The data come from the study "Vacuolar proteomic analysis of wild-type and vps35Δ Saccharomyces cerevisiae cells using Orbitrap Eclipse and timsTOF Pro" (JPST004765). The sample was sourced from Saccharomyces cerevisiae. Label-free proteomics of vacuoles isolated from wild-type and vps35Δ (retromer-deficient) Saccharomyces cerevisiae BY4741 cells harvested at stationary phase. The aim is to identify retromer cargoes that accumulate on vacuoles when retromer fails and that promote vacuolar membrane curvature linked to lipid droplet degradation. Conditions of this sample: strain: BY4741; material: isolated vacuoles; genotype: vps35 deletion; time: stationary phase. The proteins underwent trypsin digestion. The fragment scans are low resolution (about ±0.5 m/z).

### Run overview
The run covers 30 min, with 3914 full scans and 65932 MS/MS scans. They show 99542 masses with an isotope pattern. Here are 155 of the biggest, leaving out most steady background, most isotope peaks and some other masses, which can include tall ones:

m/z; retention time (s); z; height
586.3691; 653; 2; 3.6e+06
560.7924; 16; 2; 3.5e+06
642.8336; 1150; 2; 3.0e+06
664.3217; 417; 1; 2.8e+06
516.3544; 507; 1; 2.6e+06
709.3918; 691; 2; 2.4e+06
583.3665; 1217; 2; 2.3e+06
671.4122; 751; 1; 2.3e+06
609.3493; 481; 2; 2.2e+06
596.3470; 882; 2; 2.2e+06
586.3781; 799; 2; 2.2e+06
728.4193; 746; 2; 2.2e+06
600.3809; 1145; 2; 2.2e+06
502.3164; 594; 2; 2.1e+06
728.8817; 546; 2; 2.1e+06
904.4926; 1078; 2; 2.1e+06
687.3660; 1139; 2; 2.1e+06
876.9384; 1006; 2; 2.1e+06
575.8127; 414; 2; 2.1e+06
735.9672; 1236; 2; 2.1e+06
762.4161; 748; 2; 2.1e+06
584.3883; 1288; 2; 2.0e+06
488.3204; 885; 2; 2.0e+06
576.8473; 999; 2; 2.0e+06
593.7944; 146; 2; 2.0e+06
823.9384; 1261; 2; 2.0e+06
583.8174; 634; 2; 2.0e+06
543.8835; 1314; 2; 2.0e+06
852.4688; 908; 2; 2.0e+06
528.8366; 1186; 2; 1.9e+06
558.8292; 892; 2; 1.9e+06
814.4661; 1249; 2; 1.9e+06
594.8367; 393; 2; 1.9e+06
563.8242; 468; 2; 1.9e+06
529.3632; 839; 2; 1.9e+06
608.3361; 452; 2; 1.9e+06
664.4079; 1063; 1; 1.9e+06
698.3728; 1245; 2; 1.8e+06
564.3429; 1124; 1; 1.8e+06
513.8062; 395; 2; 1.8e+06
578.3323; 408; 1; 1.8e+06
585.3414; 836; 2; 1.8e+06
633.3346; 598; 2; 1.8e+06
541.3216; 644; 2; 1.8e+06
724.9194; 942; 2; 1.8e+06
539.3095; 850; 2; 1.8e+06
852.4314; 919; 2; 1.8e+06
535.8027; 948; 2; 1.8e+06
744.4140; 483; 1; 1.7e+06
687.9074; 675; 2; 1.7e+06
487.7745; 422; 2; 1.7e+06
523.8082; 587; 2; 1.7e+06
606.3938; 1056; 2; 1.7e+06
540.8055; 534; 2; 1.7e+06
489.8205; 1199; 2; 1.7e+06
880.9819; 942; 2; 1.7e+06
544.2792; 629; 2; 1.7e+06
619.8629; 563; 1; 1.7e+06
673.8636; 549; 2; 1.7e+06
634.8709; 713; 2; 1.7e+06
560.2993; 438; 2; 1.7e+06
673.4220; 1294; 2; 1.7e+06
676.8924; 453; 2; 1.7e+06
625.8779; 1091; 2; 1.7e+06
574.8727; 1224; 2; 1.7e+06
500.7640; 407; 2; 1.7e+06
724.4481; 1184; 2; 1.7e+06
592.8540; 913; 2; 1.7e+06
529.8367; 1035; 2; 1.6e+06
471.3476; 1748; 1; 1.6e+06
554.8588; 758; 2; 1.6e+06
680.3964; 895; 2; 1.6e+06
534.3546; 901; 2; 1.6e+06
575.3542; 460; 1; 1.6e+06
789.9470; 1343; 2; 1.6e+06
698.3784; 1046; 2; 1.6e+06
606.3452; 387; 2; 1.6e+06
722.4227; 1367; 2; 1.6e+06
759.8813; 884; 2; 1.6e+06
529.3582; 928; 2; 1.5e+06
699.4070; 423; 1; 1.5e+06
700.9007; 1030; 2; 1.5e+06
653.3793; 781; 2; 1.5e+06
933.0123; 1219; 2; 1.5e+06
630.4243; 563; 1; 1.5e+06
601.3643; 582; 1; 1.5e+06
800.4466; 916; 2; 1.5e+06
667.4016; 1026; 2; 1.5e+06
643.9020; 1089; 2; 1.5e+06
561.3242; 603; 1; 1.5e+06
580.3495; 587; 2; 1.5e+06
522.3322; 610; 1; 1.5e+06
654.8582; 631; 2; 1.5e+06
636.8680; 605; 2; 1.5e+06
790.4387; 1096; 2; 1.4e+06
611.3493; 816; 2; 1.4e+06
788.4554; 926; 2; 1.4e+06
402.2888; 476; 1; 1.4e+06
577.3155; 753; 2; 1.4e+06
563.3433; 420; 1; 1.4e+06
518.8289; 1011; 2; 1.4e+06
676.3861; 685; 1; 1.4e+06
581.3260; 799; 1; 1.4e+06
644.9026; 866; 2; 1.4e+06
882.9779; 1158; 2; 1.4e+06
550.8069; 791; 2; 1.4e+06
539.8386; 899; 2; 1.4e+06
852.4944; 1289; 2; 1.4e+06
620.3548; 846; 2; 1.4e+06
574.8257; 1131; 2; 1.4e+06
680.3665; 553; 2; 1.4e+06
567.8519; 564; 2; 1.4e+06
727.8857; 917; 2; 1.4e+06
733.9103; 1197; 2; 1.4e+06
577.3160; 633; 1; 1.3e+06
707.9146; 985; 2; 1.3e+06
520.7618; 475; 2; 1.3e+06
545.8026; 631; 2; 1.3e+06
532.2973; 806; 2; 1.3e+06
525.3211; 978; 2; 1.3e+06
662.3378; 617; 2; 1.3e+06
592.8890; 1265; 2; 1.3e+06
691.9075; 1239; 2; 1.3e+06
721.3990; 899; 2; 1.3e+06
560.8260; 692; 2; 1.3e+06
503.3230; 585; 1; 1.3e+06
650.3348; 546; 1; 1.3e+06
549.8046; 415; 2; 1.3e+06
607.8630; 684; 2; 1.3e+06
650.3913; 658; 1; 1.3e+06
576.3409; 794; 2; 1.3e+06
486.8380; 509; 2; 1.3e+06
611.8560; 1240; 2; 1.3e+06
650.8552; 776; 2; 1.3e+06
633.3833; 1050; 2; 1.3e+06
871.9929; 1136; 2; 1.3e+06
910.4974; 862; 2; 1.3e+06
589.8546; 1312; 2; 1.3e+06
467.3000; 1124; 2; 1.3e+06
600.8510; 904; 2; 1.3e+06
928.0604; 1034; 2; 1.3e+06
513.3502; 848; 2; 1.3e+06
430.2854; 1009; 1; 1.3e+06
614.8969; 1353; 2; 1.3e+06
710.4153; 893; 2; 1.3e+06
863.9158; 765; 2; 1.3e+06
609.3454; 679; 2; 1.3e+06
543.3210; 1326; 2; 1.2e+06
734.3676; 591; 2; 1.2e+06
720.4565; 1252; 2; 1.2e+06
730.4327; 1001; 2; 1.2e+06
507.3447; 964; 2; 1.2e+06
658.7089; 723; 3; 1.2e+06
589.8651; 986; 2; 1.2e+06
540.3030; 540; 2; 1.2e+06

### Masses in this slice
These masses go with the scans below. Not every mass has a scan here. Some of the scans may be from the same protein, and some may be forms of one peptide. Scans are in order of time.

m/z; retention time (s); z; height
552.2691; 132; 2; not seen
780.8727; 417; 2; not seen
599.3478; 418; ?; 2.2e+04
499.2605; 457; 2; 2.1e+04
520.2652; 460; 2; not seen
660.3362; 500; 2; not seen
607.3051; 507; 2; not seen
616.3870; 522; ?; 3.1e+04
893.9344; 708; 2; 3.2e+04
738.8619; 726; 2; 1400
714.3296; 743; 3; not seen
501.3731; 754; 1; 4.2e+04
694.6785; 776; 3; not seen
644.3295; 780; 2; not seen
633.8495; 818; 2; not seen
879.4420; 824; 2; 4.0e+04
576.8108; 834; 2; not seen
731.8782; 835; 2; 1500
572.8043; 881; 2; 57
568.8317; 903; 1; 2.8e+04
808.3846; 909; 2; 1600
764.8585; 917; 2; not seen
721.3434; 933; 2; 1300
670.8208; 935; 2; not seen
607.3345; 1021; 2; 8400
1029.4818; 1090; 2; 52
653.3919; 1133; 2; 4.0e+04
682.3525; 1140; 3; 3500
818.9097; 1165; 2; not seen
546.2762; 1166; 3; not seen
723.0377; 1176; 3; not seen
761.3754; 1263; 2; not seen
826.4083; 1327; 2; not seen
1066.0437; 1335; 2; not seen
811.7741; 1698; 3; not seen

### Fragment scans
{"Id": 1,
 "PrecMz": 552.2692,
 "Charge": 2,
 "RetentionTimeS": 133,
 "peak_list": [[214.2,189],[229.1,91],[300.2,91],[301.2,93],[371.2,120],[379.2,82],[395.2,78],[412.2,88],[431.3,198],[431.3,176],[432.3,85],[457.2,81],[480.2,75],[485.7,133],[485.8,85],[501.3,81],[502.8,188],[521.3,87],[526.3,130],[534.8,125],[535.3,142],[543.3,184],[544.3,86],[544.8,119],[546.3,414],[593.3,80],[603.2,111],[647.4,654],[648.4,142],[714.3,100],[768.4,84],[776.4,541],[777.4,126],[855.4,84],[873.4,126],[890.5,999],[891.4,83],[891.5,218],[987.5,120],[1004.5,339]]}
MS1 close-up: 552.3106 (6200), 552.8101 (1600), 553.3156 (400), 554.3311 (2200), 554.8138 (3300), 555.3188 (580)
Peak annotations: 431.3 y4, 546.3 y5 +N(deam), 647.4 y6 +T, 776.4 y7 +E, 890.5 y8 +N, 1004.5 y9 +N, 502.8 y9²⁺, 214.2 b2 +VN, 457.2 b4 +NE, 873.4 y8-NH3, 987.5 y9-NH3, 300.2 a3, 543.3 prec-H2O²⁺, 648.4 y6 M+1, 777.4 y7 M+1, 891.4 y8 M+1
Assignment: VNNETN(deam)GVQK
Probability: 0.90
From: Dehydrodolichyl diphosphate synthase complex subunit NUS1 (NUS1, Q12063)

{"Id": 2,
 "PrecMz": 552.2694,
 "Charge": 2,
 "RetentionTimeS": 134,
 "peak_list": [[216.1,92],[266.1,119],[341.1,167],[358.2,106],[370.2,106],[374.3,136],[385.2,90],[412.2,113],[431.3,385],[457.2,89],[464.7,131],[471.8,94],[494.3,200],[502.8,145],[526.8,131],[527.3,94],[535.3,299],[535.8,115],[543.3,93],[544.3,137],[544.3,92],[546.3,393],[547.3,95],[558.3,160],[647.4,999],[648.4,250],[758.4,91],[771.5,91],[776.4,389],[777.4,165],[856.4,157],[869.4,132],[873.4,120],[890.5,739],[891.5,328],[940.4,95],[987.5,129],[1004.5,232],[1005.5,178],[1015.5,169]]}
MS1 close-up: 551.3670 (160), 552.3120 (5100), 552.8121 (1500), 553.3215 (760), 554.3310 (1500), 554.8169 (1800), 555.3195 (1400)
Same precursor as scan 1 and at about the same time. The peaks in common include that scan's b4, y4, y5, y6, y7, y8, y9 and y9²⁺.
Peak annotations: 374.3 y3 +VQK, 431.3 y4 +G, 546.3 y5 +N(deam), 647.4 y6 +T, 776.4 y7 +E, 890.5 y8 +N, 1004.5 y9 +N, 502.8 y9²⁺, 457.2 b4, 558.3 b5 +T, 758.4 y7-H2O, 873.4 y8-NH3, 987.5 y9-NH3, 940.4 b9-NH3, 543.3 prec-H2O²⁺, 547.3 y5 M+1, 648.4 y6 M+1, 777.4 y7 M+1, 891.5 y8 M+1, 1005.5 y9 M+1
Assignment: VNNETN(deam)GVQK
Probability: 0.98
From: Dehydrodolichyl diphosphate synthase complex subunit NUS1 (NUS1, Q12063)

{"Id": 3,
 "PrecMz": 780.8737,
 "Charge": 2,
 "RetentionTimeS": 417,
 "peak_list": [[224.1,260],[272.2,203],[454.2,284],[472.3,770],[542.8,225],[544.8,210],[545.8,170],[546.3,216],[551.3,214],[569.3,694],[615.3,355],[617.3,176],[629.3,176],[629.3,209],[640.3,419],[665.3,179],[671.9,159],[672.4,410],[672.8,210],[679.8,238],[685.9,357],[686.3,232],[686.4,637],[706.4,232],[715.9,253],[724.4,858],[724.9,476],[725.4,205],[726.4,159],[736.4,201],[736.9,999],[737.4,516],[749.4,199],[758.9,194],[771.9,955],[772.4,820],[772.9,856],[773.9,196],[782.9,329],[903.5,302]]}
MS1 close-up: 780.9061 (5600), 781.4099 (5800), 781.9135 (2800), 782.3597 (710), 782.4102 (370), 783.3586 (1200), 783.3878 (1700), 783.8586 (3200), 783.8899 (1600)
Peak annotations: 640.3 y7, 724.4 y15²⁺, 706.4 b7, 617.3 b13²⁺, 685.9 b14²⁺ +H, 736.4 b15²⁺ +T, 903.5 b9-H2O, 454.2 b5-H2O or y5-H2O, 472.3 y5 or b5, 551.3 b6-H2O or y6-H2O, 569.3 y6 or b6, 771.9 prec-H2O²⁺
Assignment: LPSSSPHSQAPSGHTA
Probability: 0.99
From: E3 ubiquitin-protein ligase RSP5 (RSP5, P39940)

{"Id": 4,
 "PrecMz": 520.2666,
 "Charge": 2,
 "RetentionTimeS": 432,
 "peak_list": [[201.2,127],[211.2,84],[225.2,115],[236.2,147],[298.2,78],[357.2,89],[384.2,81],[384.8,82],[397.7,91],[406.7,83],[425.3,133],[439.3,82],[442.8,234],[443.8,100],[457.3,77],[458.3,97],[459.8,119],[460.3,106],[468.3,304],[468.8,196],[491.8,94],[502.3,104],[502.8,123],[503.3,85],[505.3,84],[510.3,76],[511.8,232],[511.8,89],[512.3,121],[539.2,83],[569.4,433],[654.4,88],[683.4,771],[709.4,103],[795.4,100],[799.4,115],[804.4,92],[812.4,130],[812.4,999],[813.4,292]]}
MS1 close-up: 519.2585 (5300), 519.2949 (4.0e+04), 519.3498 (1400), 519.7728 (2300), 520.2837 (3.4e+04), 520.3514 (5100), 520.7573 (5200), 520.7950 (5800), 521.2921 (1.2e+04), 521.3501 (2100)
Peak annotations: 425.3 y3 +HLR, 512.3 y4 +S, 569.4 y5 +G, 683.4 y6 +N, 812.4 y7 +E, 406.7 y7²⁺, 357.2 b3 +NLE, 795.4 y7-NH3, 211.2 b2-NH3, 510.3 b5-H2O, 813.4 y7 M+1
Assignment: NLENGSHLR
Probability: 0.99
From: DNA replication licensing factor MCM3 (MCM3, P24279)

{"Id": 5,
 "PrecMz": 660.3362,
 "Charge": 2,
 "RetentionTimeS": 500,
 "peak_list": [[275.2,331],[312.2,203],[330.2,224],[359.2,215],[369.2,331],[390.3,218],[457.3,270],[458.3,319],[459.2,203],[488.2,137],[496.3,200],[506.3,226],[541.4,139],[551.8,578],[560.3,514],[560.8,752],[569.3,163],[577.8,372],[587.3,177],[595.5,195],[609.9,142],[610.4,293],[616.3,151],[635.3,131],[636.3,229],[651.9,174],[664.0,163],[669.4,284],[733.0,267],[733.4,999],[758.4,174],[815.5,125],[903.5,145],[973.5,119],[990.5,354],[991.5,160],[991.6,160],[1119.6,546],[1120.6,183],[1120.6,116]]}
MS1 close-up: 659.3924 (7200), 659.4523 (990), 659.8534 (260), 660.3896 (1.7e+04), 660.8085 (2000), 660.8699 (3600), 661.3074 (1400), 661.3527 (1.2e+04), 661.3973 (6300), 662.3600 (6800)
Peak annotations: 275.2 y2 +KK, 390.3 y3 +D, 733.4 y6 +VED, 903.5 y8 +GI, 990.5 y9 +S, 1119.6 y10 +E, 560.3 y10²⁺, 609.9 y11²⁺ +V, 330.2 b3 +TVE, 587.3 b6 +SGI, 815.5 b8 +VE, 488.2 y4-NH3, 616.3 y5-H2O, 973.5 y9-NH3, 312.2 b3-H2O, 457.3 b5-NH3, 569.3 b6-H2O, 991.5 y9 M+1, 1120.6 y10 M+1
Assignment: TVESGIVEDDKK
Probability: 0.99
From: Ran-specific GTPase-activating protein 2 (YRB2, P40517)

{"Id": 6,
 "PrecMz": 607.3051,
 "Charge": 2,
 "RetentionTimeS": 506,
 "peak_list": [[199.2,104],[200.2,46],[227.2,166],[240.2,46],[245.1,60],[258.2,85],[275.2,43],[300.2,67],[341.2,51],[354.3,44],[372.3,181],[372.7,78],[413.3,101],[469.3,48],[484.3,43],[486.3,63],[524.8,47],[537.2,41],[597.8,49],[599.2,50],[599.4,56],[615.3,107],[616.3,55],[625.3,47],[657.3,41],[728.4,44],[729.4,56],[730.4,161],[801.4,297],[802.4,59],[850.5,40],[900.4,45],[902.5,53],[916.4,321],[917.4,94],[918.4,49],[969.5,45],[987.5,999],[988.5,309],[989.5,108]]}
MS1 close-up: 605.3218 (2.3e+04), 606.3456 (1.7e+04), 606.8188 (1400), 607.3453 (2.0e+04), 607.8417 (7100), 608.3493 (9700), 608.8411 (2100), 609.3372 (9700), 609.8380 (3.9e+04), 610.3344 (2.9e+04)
Peak annotations: 275.2 y2 +QK, 372.3 y3 +P, 486.3 y4 +N, 615.3 y5 +E, 730.4 y6 +D, 801.4 y7 +A, 916.4 y8 +D, 987.5 y9 +A, 227.2 b2 +II, 413.3 b4 +AD, 484.3 b5 +A, 599.4 b6 +D, 728.4 b7 +E, 258.2 y2-NH3, 354.3 y3-H2O, 469.3 y4-NH3, 969.5 y9-H2O, 199.2 a2, 616.3 y5 M+1, 802.4 y7 M+1, 917.4 y8 M+1, 988.5 y9 M+1
Assignment: IIADADENPQK
Probability: 0.99
From: Dehydrodolichyl diphosphate synthase complex subunit NUS1 (NUS1, Q12063)

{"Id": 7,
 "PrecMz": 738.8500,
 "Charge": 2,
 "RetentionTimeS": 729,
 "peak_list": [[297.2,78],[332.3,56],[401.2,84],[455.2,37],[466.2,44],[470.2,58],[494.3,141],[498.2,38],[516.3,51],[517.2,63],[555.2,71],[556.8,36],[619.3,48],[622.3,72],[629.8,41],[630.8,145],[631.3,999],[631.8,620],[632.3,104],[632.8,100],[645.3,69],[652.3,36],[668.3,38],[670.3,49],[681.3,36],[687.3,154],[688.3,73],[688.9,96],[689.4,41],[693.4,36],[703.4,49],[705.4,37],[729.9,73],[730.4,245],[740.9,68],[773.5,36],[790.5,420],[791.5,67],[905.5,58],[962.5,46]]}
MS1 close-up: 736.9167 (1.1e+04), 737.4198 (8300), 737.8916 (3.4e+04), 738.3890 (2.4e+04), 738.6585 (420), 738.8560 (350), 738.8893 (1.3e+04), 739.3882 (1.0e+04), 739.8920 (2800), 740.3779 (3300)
Peak annotations: 494.3 y4, 622.3 y5 +Q, 693.4 y6 +A, 790.5 y7 +P, 905.5 y8 +D, 962.5 y9 +G, 703.4 y13²⁺, 401.2 b4, 687.3 b7 +NGD, 773.5 y7-NH3, 498.2 b5-NH3, 555.2 b6-NH3, 670.3 b7-NH3, 729.9 prec-H2O²⁺, 688.3 b7 M+1, 791.5 y7 M+1
Assignment: AVDDNGDPAQYAIK
Probability: 0.99
From: Ran-specific GTPase-activating protein 2 (YRB2, P40517)

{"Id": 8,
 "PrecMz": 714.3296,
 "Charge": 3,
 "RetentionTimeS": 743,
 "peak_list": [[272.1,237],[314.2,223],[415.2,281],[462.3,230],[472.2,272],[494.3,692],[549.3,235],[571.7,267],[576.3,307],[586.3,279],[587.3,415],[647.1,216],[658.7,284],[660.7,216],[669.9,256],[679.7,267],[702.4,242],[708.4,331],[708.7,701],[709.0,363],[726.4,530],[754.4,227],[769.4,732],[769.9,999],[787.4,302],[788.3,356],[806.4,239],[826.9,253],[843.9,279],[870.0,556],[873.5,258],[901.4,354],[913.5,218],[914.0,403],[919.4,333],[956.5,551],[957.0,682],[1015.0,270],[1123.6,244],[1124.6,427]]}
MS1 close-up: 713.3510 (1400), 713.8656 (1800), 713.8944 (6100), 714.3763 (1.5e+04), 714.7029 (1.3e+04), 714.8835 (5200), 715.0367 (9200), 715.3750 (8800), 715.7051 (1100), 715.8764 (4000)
Peak annotations: 494.3 y4, 873.5 y7 +SEY, 1123.6 y9 +YS, 769.4 y13²⁺, 956.5 y17²⁺, 919.4 b9, 586.3 b6-H2O, 787.4 b8-H2O, 788.3 b8-NH3, 708.7 prec-H2O³⁺
Assignment: NDSSSISNNVYSSEYHPIK
Probability: 0.90
From: Uncharacterized membrane protein YDL180W (YDL180W, Q12301)

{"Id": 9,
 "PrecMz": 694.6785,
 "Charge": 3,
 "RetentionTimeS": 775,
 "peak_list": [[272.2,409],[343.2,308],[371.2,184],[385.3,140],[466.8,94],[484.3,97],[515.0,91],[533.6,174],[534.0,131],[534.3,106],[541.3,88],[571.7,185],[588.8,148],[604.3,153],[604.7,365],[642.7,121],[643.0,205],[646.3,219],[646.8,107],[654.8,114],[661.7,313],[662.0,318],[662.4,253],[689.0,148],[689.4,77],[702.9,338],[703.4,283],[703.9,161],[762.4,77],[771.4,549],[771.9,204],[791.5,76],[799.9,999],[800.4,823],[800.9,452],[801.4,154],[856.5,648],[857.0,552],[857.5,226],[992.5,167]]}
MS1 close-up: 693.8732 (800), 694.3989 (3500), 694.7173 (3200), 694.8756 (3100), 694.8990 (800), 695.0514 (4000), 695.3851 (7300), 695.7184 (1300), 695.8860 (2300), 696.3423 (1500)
Peak annotations: 466.8 y9²⁺, 588.8 y11²⁺ +ED, 646.3 y12²⁺ +D, 702.9 y13²⁺ +L, 771.4 y14²⁺ +H, 515.0 y14³⁺, 534.0 y15³⁺ +G, 856.5 y16²⁺ +L, 571.7 y16³⁺, 643.0 y18³⁺ +DV, 371.2 b4, 484.3 b5 +L, 541.3 b6 +G, 791.5 b8 +HL, 762.4 y14-H2O²⁺, 272.2 y2 or b3, 604.3 y17³⁺ or b18³⁺, 661.7 b13²⁺ or y19³⁺, 689.0 prec-H2O³⁺
Assignment: VGDVLGHLDEDTATSSGRPR
Probability: 0.90
From: E3 ubiquitin-protein ligase RSP5 (RSP5, P39940)

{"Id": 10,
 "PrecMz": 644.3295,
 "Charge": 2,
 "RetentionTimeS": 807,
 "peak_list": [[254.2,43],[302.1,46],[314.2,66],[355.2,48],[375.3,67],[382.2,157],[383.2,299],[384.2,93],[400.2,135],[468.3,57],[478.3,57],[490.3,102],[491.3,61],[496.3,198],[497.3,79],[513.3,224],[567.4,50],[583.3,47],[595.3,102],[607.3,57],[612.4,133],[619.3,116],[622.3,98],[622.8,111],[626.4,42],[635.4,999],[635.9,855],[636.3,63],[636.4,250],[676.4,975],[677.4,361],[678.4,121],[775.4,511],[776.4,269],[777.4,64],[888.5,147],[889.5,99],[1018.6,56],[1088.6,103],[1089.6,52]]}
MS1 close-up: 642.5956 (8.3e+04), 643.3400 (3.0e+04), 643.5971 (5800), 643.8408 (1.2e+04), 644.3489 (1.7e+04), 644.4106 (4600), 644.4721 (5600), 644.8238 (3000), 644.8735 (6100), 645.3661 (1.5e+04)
Peak annotations: 375.3 y3 +LSR, 490.3 y4 +D, 619.3 y5 +E, 676.4 y6 +G, 775.4 y7 +V, 888.5 y8 +L, 1088.6 y10 +AE, 400.2 b4, 513.3 b5 +L, 612.4 b6 +V, 254.2 b3-NH3, 382.2 b4-H2O, 383.2 b4-NH3, 496.3 b5-NH3, 595.3 b6-NH3, 635.4 prec-H2O²⁺, 384.2 b4-NH3 M+1, 497.3 b5-NH3 M+1, 677.4 y6 M+1, 776.4 y7 M+1, 889.5 y8 M+1, 1089.6 y10 M+1
Assignment: QAAELVGEDLSR
Probability: 0.99
From: Phosphoribosylaminoimidazole-succinocarboxamide synthase (ADE1, P27616)

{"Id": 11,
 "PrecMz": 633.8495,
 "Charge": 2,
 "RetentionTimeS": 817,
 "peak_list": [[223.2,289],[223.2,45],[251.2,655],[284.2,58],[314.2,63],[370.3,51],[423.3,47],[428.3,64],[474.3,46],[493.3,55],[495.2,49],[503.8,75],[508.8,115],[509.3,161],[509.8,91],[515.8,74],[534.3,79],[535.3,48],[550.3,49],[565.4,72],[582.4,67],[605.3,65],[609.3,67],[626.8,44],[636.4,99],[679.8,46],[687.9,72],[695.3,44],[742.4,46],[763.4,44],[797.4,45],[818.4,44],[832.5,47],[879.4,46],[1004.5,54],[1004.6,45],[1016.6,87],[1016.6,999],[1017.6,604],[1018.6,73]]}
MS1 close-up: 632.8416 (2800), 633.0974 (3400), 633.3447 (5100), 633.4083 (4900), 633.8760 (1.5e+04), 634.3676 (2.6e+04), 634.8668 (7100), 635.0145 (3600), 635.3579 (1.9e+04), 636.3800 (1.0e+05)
Peak annotations: 534.3 y4, 1016.6 y9, 508.8 y9²⁺, 565.4 y10²⁺ +I, 251.2 b2 +HI, 832.5 b8, 223.2 a2, 1017.6 y9 M+1
Assignment: HIPASINVPYR
Probability: 0.45
From: Thiosulfate:glutathione sulfurtransferase (RDL1, Q12305), if the peptide is right

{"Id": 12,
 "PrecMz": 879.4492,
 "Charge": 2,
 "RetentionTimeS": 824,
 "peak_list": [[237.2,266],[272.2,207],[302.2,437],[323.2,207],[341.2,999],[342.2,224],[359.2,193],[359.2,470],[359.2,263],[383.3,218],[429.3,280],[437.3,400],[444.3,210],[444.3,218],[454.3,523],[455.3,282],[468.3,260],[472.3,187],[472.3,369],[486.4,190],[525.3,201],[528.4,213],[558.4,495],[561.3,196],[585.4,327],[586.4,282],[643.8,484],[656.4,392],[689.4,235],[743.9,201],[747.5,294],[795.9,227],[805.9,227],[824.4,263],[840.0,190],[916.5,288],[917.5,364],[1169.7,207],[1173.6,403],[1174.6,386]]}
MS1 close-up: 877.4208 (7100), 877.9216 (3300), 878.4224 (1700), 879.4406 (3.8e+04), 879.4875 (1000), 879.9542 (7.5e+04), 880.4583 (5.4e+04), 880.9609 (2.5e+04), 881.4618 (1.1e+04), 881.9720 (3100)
Peak annotations: 558.4 y4, 916.5 y7 +DEN, 1173.6 y10 +ADA, 643.8 y11²⁺ +I, 743.9 y13²⁺ +SI, 272.2 b3 +AVT, 359.2 b4 +S, 472.3 b5 +I, 585.4 b6 +I, 656.4 b7 +A, 341.2 b4-H2O, 454.3 b5-H2O, 824.4 b9-H2O, 444.3 a5 or y3-NH3
Assignment: AVTSIIADADENPQK(cm)K
Probability: 0.70
From: Dehydrodolichyl diphosphate synthase complex subunit NUS1 (NUS1, Q12063), if the peptide is right

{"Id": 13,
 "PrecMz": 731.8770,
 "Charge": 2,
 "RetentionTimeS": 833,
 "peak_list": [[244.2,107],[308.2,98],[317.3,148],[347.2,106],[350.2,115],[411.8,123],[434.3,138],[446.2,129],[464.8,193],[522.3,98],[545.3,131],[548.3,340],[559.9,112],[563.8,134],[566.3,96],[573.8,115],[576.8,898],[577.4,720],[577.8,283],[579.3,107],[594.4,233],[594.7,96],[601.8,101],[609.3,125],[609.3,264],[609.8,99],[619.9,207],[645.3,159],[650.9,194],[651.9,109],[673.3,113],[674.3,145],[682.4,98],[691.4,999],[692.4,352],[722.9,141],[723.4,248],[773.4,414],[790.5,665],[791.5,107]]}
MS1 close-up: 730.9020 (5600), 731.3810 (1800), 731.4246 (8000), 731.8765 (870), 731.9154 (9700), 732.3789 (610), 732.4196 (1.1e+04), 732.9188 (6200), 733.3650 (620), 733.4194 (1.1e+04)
Peak annotations: 317.3 y3 +AVK, 594.4 y5 +NY, 691.4 y6 +P, 790.5 y7 +V, 548.3 y10²⁺ +PAH, 576.8 y11²⁺ +G, 673.3 b6, 674.3 y6-NH3, 773.4 y7-NH3, 350.2 b3-H2O, 645.3 a6, 722.9 prec-H2O²⁺, 692.4 y6 M+1, 791.5 y7 M+1
Assignment: YFGPAHVPNYAVK
Probability: 0.99
From: Dehydrodolichyl diphosphate synthase complex subunit NUS1 (NUS1, Q12063)

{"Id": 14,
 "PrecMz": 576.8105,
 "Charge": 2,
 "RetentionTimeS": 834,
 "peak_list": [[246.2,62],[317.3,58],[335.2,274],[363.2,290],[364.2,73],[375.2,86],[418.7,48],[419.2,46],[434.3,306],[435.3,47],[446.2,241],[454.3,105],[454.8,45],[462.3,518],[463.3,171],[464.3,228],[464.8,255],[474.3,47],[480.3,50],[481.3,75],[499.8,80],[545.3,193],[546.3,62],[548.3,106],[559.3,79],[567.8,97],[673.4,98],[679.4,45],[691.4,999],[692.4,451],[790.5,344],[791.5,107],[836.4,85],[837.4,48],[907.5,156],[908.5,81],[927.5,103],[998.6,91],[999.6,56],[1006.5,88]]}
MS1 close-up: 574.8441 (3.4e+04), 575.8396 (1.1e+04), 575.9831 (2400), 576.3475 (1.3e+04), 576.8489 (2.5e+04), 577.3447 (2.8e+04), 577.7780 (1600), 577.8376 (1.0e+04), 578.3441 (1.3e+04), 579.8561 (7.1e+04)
Compared with scan 13, this peptide measures about 310.13 Da lighter. Shared peaks include scan 13's y3, y6, y7 and y10²⁺. Moved by the same mass: that scan's b6 to 363.2 (b4 here).
Peak annotations: 246.2 y2 +VK, 317.3 y3 +A, 480.3 y4 +Y, 691.4 y6 +PN, 790.5 y7 +V, 927.5 y8 +H, 464.3 y8²⁺, 998.6 y9 +A, 499.8 y9²⁺, 548.3 y10²⁺ +P, 363.2 b4, 462.3 b5 +V, 559.3 b6 +P, 673.4 b7 +N, 836.4 b8 +Y, 418.7 b8²⁺, 907.5 b9 +A, 454.3 b9²⁺, 1006.5 b10 +V, 335.2 a4, 434.3 a5, 567.8 prec-H2O²⁺, 364.2 b4 M+1, 692.4 y6 M+1, 791.5 y7 M+1, 837.4 b8 M+1, 908.5 b9 M+1, 999.6 y9 M+1
Assignment: GPAHVPNYAVK
Probability: 0.99
From: Dehydrodolichyl diphosphate synthase complex subunit NUS1 (NUS1, Q12063)

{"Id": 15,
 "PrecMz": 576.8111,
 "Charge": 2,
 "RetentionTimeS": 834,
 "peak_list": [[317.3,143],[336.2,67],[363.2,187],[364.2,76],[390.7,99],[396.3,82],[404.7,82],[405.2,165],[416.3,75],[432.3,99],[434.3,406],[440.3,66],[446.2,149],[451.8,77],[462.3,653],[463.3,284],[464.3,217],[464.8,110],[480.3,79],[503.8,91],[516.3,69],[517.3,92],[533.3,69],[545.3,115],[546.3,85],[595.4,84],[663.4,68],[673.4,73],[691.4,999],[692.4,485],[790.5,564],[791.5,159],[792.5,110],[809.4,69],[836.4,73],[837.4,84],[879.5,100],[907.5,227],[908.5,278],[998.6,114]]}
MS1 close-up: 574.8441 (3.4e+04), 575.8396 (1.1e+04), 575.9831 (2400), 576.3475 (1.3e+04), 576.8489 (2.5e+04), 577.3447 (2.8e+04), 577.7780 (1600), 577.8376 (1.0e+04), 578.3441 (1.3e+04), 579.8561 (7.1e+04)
The same precursor as scan 14 and at about the same time. Shared peaks include scan 14's b7, b8, b9, y3, y4, y6, y7 and y9.
Peak annotations: 317.3 y3 +AVK, 480.3 y4 +Y, 691.4 y6 +PN, 790.5 y7 +V, 998.6 y9 +AH, 363.2 b4, 462.3 b5 +V, 673.4 b7 +PN, 836.4 b8 +Y, 907.5 b9 +A, 503.8 b10²⁺ +V, 434.3 a5, 879.5 a9, 692.4 y6 M+1, 791.5 y7 M+1
Assignment: GPAHVPNYAVK
Probability: 0.99
From: Dehydrodolichyl diphosphate synthase complex subunit NUS1 (NUS1, Q12063)

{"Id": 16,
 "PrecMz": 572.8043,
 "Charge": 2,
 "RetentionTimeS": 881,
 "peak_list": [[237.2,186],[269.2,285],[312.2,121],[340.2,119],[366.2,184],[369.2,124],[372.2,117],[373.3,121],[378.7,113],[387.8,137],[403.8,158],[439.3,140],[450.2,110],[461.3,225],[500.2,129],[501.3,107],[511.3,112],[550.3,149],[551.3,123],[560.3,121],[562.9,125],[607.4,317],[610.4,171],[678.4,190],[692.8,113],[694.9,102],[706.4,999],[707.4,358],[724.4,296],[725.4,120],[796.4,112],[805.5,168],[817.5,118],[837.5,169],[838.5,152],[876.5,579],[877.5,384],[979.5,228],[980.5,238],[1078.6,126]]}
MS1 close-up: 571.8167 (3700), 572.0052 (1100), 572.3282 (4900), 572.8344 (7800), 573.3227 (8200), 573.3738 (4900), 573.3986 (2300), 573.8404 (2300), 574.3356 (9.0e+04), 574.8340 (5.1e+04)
Peak annotations: 269.2 y2 +YS, 340.2 y3 +A, 439.3 y4 +V, 366.2 b3 +LHD, 607.4 b5 +IQ, 706.4 b6 +V, 805.5 b7 +V, 876.5 b8 +A, 461.3 b4-H2O, 678.4 a6, 707.4 b6 M+1, 877.5 b8 M+1
Assignment: LHDIQVVAYS
Probability: 0.99
From: NADPH-dependent aldose reductase GRE3 (GRE3, P38715)

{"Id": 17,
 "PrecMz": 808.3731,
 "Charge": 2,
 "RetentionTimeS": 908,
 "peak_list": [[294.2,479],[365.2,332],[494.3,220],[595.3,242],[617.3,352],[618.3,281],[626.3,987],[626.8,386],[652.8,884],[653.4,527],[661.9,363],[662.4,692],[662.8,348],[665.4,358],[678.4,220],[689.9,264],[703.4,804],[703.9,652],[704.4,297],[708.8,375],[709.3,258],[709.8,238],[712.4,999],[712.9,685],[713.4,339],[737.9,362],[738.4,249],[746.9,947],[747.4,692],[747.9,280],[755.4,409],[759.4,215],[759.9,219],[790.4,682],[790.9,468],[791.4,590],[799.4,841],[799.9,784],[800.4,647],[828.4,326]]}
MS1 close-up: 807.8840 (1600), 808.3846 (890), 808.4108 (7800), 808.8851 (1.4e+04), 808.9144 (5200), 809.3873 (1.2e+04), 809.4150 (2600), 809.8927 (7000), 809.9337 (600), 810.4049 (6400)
Peak annotations: 294.2 y3 +TSS, 365.2 y4 +A, 678.4 b7, 799.4 prec-H2O²⁺
Assignment: VGDVLGHLDEDTATSS
Probability: 0.65
From: E3 ubiquitin-protein ligase RSP5 (RSP5, P39940), if the peptide is right

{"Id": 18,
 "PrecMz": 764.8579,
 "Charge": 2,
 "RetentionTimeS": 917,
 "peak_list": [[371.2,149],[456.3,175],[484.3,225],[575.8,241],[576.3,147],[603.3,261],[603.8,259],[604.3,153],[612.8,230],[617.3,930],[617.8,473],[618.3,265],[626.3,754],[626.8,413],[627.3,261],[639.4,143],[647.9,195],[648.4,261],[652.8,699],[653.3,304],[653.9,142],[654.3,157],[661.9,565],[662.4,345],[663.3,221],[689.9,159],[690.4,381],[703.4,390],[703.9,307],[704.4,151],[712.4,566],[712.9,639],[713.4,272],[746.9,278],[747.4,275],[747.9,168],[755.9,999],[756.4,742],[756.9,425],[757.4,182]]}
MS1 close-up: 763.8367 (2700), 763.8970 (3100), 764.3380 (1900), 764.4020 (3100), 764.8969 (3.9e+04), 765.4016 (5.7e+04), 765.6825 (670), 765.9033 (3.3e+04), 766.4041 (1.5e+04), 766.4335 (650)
Peak annotations: 371.2 b4, 484.3 b5 +L, 456.3 a5, 755.9 prec-H2O²⁺
Assignment: VGDVLGHLDEDTATS
Probability: 0.45
From: E3 ubiquitin-protein ligase RSP5 (RSP5, P39940), if the peptide is right

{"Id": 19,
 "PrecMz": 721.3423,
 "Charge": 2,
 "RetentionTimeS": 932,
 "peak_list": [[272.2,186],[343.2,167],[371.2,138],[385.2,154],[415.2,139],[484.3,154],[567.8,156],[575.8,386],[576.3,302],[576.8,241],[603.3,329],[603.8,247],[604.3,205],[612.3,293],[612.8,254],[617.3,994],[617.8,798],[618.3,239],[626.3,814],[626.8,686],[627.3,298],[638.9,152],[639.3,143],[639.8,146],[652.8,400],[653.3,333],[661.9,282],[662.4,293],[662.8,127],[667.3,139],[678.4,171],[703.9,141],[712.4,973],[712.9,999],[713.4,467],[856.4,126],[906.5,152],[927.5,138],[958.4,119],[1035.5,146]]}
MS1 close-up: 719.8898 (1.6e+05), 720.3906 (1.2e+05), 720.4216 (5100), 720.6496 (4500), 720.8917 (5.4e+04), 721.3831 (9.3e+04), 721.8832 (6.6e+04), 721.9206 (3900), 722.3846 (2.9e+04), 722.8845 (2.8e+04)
Peak annotations: 958.4 y9, 272.2 b3 +VGD, 371.2 b4 +V, 484.3 b5 +L, 678.4 b7 +GH, 906.5 b9 +LD, 1035.5 b10 +E, 575.8 b11²⁺ +D, 626.3 b12²⁺ +T, 661.9 b13²⁺ +A, 343.2 a4, 712.4 prec-H2O²⁺
Assignment: VGDVLGHLDEDTAT
Probability: 0.99
From: E3 ubiquitin-protein ligase RSP5 (RSP5, P39940)

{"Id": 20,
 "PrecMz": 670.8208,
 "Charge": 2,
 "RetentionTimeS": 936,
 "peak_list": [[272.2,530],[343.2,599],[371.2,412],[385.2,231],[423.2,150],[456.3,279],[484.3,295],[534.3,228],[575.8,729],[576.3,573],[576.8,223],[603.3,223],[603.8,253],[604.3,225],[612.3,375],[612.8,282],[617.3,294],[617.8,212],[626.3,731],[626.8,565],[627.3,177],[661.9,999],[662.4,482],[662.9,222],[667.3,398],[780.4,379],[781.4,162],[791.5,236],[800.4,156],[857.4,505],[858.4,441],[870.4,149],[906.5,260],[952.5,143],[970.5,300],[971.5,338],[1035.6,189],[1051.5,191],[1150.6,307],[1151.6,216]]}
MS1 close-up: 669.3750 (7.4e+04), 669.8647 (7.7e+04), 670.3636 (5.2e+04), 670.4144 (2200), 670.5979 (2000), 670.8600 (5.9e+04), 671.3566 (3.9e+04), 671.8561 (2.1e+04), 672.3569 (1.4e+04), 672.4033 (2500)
Relative to scan 19, this peptide measures about 101.04 Da lighter. The peaks in common include that scan's b3, b4, b5, b9, b10, b11²⁺ and b12²⁺. Moved by the same mass: that scan's y9 to 857.4 (y8 here).
Peak annotations: 800.4 y7, 857.4 y8 +G, 970.5 y9 +L, 272.2 b3 +VGD, 371.2 b4 +V, 484.3 b5 +L, 791.5 b8 +GHL, 906.5 b9 +D, 1035.6 b10 +E, 1150.6 b11 +D, 575.8 b11²⁺, 626.3 b12²⁺ +T, 952.5 y9-H2O, 1051.5 y10-H2O, 343.2 a4, 456.3 a5, 661.9 prec-H2O²⁺, 1151.6 b11 M+1
Assignment: VGDVLGHLDEDTA
Probability: 0.99
From: E3 ubiquitin-protein ligase RSP5 (RSP5, P39940)

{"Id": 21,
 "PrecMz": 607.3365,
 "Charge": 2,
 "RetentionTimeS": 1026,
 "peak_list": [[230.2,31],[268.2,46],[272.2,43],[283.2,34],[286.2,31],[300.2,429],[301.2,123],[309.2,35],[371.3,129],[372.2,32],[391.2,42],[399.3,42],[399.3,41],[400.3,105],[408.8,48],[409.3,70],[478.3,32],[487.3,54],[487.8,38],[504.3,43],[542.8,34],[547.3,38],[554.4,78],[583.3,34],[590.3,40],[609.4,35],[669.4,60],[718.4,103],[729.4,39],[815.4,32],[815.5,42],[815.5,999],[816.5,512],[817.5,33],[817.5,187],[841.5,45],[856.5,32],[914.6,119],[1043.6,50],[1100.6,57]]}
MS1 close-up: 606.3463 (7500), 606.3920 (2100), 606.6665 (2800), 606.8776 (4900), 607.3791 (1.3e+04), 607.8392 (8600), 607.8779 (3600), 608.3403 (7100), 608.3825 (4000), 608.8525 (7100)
Peak annotations: 391.2 y3 +EDK, 504.3 y4 +L, 718.4 y6 +LT, 815.5 y7 +P, 914.6 y8 +V, 1043.6 y9 +E, 1100.6 y10 +G, 300.2 b3 +LGE, 399.3 b4 +V, 609.4 b6 +PL, 487.3 y4-NH3, 283.2 b3-NH3, 478.3 b5-H2O, 272.2 a3, 371.3 a4, 816.5 y7 M+1
Assignment: LGEVPLTLEDK
Probability: 0.99
From: CTP synthase 2 (URA8, P38627)

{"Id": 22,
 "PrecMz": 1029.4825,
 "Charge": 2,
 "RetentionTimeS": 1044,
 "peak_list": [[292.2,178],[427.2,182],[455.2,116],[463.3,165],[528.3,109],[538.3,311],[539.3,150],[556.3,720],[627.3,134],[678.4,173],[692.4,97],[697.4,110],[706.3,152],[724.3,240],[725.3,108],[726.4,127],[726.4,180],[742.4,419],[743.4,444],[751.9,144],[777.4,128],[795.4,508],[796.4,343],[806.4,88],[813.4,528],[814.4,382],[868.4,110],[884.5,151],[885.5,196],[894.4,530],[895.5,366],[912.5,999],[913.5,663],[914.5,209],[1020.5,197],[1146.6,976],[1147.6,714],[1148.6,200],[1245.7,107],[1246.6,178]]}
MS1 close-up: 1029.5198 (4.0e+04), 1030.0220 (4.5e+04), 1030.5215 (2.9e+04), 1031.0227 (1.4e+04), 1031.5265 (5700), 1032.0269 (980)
Peak annotations: 463.3 y4, 692.4 y6 +TQ, 806.4 y7 +N, 1146.6 y10 +PNE, 1245.7 y11 +V, 751.9 y13²⁺ +WA, 292.2 b3 +SFG, 455.2 b4 +Y, 556.3 b5 +T, 742.4 b6 +W, 813.4 b7 +A, 912.5 b8 +V, 538.3 b5-H2O, 724.3 b6-H2O, 795.4 b7-H2O, 894.4 b8-H2O, 427.2 a4, 528.3 a5, 884.5 a8, 1020.5 prec-H2O²⁺, 539.3 b5-H2O M+1, 725.3 b6-H2O M+1, 895.5 b8-H2O M+1, 913.5 b8 M+1, 1147.6 y10 M+1
Assignment: SFGYTWAVPNENTQNTTK
Probability: 0.99
From: Uncharacterized membrane protein YDL180W (YDL180W, Q12301)

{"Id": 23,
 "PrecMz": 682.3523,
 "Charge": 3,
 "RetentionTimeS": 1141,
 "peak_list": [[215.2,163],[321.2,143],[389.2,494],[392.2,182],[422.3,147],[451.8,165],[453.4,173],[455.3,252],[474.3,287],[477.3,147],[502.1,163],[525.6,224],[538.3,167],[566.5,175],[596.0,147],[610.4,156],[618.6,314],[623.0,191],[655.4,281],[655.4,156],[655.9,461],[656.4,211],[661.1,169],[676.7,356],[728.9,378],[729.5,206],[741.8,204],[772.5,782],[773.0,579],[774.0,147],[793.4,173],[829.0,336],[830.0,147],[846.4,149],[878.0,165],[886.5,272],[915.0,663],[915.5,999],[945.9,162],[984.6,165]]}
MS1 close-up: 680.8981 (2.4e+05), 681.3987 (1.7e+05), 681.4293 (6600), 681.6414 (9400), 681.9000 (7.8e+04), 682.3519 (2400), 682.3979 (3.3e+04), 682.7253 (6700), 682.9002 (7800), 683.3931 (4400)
Peak annotations: 984.6 y8, 655.4 y11²⁺ +PID, 728.9 y12²⁺ +F, 772.5 y13²⁺ +S, 829.0 y14²⁺ +L, 915.0 y16²⁺ +GD, 389.2 b4, 502.1 b5 +L, 596.0 b11²⁺, 676.7 prec-H2O³⁺
Assignment: DTGDLSFPIDEEQPILKK
Probability: 0.90
From: Uncharacterized membrane protein YDL180W (YDL180W, Q12301)

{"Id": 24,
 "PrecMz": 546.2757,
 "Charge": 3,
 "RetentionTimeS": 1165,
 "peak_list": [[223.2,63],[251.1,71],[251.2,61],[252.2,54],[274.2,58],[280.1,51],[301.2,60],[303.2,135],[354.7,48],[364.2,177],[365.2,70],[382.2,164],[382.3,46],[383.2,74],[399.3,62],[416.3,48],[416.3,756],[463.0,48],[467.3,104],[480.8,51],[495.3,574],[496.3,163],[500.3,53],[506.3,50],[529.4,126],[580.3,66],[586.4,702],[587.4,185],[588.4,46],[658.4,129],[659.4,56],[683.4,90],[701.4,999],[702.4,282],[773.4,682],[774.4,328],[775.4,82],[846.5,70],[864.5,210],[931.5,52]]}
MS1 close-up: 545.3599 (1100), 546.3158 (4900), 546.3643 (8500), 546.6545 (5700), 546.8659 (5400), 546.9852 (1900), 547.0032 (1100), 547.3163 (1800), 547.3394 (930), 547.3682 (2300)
Peak annotations: 303.2 y2 +QR, 416.3 y3 +L, 529.4 y4 +I, 586.4 y5 +G, 701.4 y6 +D, 864.5 y7 +Y, 251.1 b2 +HL, 382.2 b3 +M, 495.3 b4 +L, 658.4 b5 +Y, 773.4 b6 +D, 399.3 y3-NH3, 683.4 y6-H2O, 846.5 y7-H2O, 364.2 b3-H2O, 223.2 a2, 467.3 a4, 496.3 b4 M+1, 587.4 y5 M+1, 659.4 b5 M+1, 702.4 y6 M+1, 774.4 b6 M+1
Assignment: HLMLYDYDGILQR
Probability: 0.99
From: Dehydrodolichyl diphosphate synthase complex subunit NUS1 (NUS1, Q12063)

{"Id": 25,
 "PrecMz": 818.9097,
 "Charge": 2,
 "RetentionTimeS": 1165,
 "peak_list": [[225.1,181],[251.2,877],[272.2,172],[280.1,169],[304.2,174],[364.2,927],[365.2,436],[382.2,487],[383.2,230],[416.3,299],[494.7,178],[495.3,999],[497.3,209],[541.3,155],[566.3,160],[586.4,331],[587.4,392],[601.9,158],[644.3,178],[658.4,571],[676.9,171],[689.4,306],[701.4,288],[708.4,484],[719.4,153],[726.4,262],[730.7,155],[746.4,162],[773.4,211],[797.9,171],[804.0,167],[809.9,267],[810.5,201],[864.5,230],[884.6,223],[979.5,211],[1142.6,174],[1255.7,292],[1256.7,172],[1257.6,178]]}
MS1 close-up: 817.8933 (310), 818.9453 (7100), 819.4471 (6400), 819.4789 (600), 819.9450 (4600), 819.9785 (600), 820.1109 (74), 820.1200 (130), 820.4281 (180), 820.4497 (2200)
The same neutral mass as scan 24, at another charge and at about the same time. Shared peaks include scan 24's b3, b4, b5, b6, y3, y5, y6 and y7.
Peak annotations: 416.3 y3 +LQR, 586.4 y5 +GI, 701.4 y6 +D, 864.5 y7 +Y, 979.5 y8 +D, 1142.6 y9 +Y, 1255.7 y10 +L, 251.2 b2 +HL, 382.2 b3 +M, 495.3 b4 +L, 658.4 b5 +Y, 773.4 b6 +D, 364.2 b3-H2O, 809.9 prec-H2O²⁺, 1256.7 y10 M+1
Assignment: HLMLYDYDGILQR
Probability: 0.99
From: Dehydrodolichyl diphosphate synthase complex subunit NUS1 (NUS1, Q12063)

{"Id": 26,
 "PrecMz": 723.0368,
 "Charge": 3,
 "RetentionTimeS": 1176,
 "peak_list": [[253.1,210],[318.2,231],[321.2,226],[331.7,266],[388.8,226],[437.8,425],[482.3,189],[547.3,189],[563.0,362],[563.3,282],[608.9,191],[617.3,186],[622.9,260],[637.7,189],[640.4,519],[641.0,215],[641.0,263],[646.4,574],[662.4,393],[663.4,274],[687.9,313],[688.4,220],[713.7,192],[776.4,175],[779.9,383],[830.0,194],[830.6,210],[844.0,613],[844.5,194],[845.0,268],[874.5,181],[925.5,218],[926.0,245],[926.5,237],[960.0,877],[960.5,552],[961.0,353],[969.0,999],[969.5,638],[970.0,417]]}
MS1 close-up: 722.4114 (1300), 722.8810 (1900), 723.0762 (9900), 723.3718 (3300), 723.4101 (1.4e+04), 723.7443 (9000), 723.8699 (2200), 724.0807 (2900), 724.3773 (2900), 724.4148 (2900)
Peak annotations: 318.2 y3 +SIV, 253.1 b2 +HD, 563.3 b5 +PNV, 662.4 b6 +V, 331.7 b6²⁺, 874.5 b8 +LV, 437.8 b8²⁺, 622.9 b11²⁺ +DVR, 844.0 b15²⁺, 925.5 b16²⁺ +Y, 969.0 b17²⁺ +S, 646.4 b17³⁺, 776.4 y7-H2O, 960.0 b17-H2O²⁺
Assignment: HDPNVVLVDVREPSEYSIV
Probability: 0.90
From: Thiosulfate:glutathione sulfurtransferase (RDL1, Q12305)

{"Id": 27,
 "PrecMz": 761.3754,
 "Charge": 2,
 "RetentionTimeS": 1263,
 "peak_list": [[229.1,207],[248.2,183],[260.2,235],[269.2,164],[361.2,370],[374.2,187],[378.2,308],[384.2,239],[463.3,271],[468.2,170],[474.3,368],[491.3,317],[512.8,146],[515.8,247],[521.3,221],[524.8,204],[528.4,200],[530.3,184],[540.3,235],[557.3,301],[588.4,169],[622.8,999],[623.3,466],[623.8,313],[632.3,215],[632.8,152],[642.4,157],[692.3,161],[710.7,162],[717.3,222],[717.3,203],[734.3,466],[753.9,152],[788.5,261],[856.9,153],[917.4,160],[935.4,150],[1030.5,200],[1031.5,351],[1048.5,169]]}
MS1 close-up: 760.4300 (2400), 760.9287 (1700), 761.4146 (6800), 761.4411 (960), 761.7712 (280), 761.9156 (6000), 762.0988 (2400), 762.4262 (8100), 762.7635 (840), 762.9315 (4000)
Peak annotations: 260.2 y2 +IQ, 361.2 y3 +T, 474.3 y4 +L, 788.5 y7 +NSI, 1031.5 y9 +NE, 378.2 b3 +FDD, 491.3 b4 +I, 734.3 b6 +NE, 935.4 b8 +NS, 1048.5 b9 +I, 717.3 b6-NH3, 1030.5 b9-H2O, 463.3 a4, 917.4 b8-H2O or y8
Assignment: FDDINENSILTIQ
Probability: 0.99
From: E3 ubiquitin-protein ligase RSP5 (RSP5, P39940)

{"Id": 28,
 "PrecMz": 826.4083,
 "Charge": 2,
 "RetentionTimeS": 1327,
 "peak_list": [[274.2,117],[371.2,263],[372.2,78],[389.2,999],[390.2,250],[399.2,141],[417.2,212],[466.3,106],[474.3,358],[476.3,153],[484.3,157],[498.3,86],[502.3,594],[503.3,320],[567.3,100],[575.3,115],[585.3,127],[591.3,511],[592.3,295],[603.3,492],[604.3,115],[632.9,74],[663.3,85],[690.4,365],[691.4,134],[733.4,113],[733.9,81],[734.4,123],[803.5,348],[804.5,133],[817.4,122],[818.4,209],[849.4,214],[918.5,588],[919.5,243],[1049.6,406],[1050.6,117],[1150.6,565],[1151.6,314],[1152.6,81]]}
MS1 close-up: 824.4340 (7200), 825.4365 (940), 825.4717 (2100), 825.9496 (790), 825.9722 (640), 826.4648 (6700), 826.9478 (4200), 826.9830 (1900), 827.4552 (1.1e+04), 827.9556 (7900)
Peak annotations: 476.3 y4, 591.3 y5 +D, 690.4 y6 +V, 803.5 y7 +L, 918.5 y8 +D, 1049.6 y9 +M, 1150.6 y10 +T, 733.4 y13²⁺ +SDI, 274.2 b3 +SVS, 502.3 b5 +DI, 603.3 b6 +T, 734.4 b7 +M, 849.4 b8 +D, 371.2 b4-H2O, 484.3 b5-H2O, 585.3 b6-H2O, 474.3 a5, 575.3 a6, 389.2 b4 or y3, 817.4 prec-H2O²⁺, 604.3 b6 M+1, 691.4 y6 M+1, 804.5 y7 M+1, 919.5 y8 M+1, 1050.6 y9 M+1, 1151.6 y10 M+1
Assignment: SVSDITMDLVDSELK
Probability: 0.99
From: Dehydrodolichyl diphosphate synthase complex subunit NUS1 (NUS1, Q12063)

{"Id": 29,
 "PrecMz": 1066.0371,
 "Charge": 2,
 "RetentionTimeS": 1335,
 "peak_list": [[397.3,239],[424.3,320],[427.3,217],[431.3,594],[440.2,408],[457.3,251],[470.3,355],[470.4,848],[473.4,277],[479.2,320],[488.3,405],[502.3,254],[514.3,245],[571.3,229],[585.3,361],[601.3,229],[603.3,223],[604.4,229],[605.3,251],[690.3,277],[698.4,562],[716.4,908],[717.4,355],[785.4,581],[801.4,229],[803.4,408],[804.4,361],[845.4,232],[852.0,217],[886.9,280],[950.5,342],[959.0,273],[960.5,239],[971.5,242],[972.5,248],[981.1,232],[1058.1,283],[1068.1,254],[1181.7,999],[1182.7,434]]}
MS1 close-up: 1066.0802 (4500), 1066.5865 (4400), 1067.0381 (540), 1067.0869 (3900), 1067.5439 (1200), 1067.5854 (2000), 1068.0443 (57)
Peak annotations: 470.4 y4, 971.5 y8, 1181.7 y10 +PI, 959.0 y17²⁺, 431.3 b4, 488.3 b5 +G, 603.3 b6 +D, 716.4 b7 +L, 803.4 b8 +S, 950.5 b9 +F, 585.3 b6-H2O, 698.4 b7-H2O, 785.4 b8-H2O, 717.4 b7 M+1, 1182.7 y10 M+1
Assignment: TLDTGDLSFPIDEEQPILK
Probability: 0.99
From: Uncharacterized membrane protein YDL180W (YDL180W, Q12301)

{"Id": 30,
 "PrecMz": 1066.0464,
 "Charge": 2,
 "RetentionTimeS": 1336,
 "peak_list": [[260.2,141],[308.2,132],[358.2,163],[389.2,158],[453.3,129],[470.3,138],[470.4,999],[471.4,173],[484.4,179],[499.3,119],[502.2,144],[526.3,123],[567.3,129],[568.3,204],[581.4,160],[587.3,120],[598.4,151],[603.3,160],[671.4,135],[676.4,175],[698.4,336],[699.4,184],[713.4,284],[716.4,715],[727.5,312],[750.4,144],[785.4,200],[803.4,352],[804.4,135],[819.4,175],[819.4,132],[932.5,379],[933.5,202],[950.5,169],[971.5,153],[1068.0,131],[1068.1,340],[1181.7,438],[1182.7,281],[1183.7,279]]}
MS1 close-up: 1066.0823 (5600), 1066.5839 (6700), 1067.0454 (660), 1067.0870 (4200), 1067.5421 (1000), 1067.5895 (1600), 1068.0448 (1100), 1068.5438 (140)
Same precursor as scan 29 and at about the same time. The peaks in common include scan 29's b6, b7, b8, b9, y4, y8 and y10.
Peak annotations: 260.2 y2 +LK, 470.4 y4 +PI, 598.4 y5 +Q, 727.5 y6 +E, 971.5 y8 +DE, 1181.7 y10 +PI, 603.3 b6, 716.4 b7 +L, 803.4 b8 +S, 950.5 b9 +F, 453.3 y4-NH3, 581.4 y5-NH3, 470.3 b5-H2O, 698.4 b7-H2O, 785.4 b8-H2O, 932.5 b9-H2O, 471.4 y4 M+1, 699.4 b7-H2O M+1, 804.4 b8 M+1, 933.5 b9-H2O M+1, 1182.7 y10 M+1
Assignment: TLDTGDLSFPIDEEQPILK
Probability: 0.99
From: Uncharacterized membrane protein YDL180W (YDL180W, Q12301)

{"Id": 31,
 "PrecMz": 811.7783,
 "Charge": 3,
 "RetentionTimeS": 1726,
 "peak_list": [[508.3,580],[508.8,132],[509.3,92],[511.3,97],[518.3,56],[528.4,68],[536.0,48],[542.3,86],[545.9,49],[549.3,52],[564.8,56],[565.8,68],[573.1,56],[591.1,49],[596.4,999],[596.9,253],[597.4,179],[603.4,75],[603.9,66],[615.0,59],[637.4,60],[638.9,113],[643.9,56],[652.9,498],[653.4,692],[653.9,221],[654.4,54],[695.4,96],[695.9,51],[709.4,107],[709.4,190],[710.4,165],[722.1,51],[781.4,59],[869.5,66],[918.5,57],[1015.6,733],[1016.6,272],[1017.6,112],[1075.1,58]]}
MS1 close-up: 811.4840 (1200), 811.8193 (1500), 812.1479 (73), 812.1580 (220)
Peak annotations: none made
Assignment: none found

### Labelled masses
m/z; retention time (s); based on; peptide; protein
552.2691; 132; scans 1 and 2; VNNETN(deam)GVQK; NUS1
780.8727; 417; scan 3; LPSSSPHSQAPSGHTA; RSP5
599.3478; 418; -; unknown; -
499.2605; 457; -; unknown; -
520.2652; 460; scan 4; NLENGSHLR; MCM3
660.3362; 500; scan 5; TVESGIVEDDKK; YRB2
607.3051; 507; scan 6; IIADADENPQK; NUS1
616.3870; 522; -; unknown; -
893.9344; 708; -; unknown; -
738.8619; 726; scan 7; AVDDNGDPAQYAIK; YRB2
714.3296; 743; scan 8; NDSSSISNNVYSSEYHPIK; YDL180W
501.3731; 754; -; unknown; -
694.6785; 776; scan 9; VGDVLGHLDEDTATSSGRPR; RSP5
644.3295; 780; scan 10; QAAELVGEDLSR; ADE1
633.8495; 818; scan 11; HIPASINVPYR (only a guess); RDL1, if the peptide is right
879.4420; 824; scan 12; AVTSIIADADENPQK(cm)K (uncertain); NUS1, if the peptide is right
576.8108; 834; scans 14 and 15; GPAHVPNYAVK; NUS1
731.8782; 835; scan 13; YFGPAHVPNYAVK; NUS1
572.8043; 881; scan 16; LHDIQVVAYS; GRE3
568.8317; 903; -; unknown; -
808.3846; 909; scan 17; VGDVLGHLDEDTATSS (uncertain); RSP5, if the peptide is right
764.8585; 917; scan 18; VGDVLGHLDEDTATS (only a guess); RSP5, if the peptide is right
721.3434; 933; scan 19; VGDVLGHLDEDTAT; RSP5
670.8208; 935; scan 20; VGDVLGHLDEDTA; RSP5
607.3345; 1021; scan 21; LGEVPLTLEDK; URA8
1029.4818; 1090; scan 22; SFGYTWAVPNENTQNTTK; YDL180W
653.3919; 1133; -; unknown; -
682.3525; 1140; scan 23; DTGDLSFPIDEEQPILKK; YDL180W
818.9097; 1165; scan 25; HLMLYDYDGILQR; NUS1
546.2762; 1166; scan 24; HLMLYDYDGILQR; NUS1
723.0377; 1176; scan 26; HDPNVVLVDVREPSEYSIV; RDL1
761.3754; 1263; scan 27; FDDINENSILTIQ; RSP5
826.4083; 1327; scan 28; SVSDITMDLVDSELK; NUS1
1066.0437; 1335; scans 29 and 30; TLDTGDLSFPIDEEQPILK; YDL180W
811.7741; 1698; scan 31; unknown; -

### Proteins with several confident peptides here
- Scans 1, 2, 6, 13, 14, 15, 24, 25 and 28: 6 peptides of Dehydrodolichyl diphosphate synthase complex subunit NUS1 (NUS1, Q12063). These scans cover residues 61-71, 73-82, 193-205, 221-233 and 299-313 of its 375 residues. Scan 12 may belong here too.
- Scans 3, 9, 19, 20 and 27: 5 peptides of E3 ubiquitin-protein ligase RSP5 (RSP5, P39940). These scans cover residues 57-69, 91-110 and 138-153 of its 809 residues. Scans 17 and 18 may belong here too.
- Scans 5 and 7: 2 peptides of Ran-specific GTPase-activating protein 2 (YRB2, P40517). These scans cover residues 83-94 and 294-307 of its 327 residues.
- Scans 8, 22, 23, 29 and 30: 4 peptides of Uncharacterized membrane protein YDL180W (YDL180W, Q12301). These scans cover residues 221-239 and 287-324 of its 547 residues.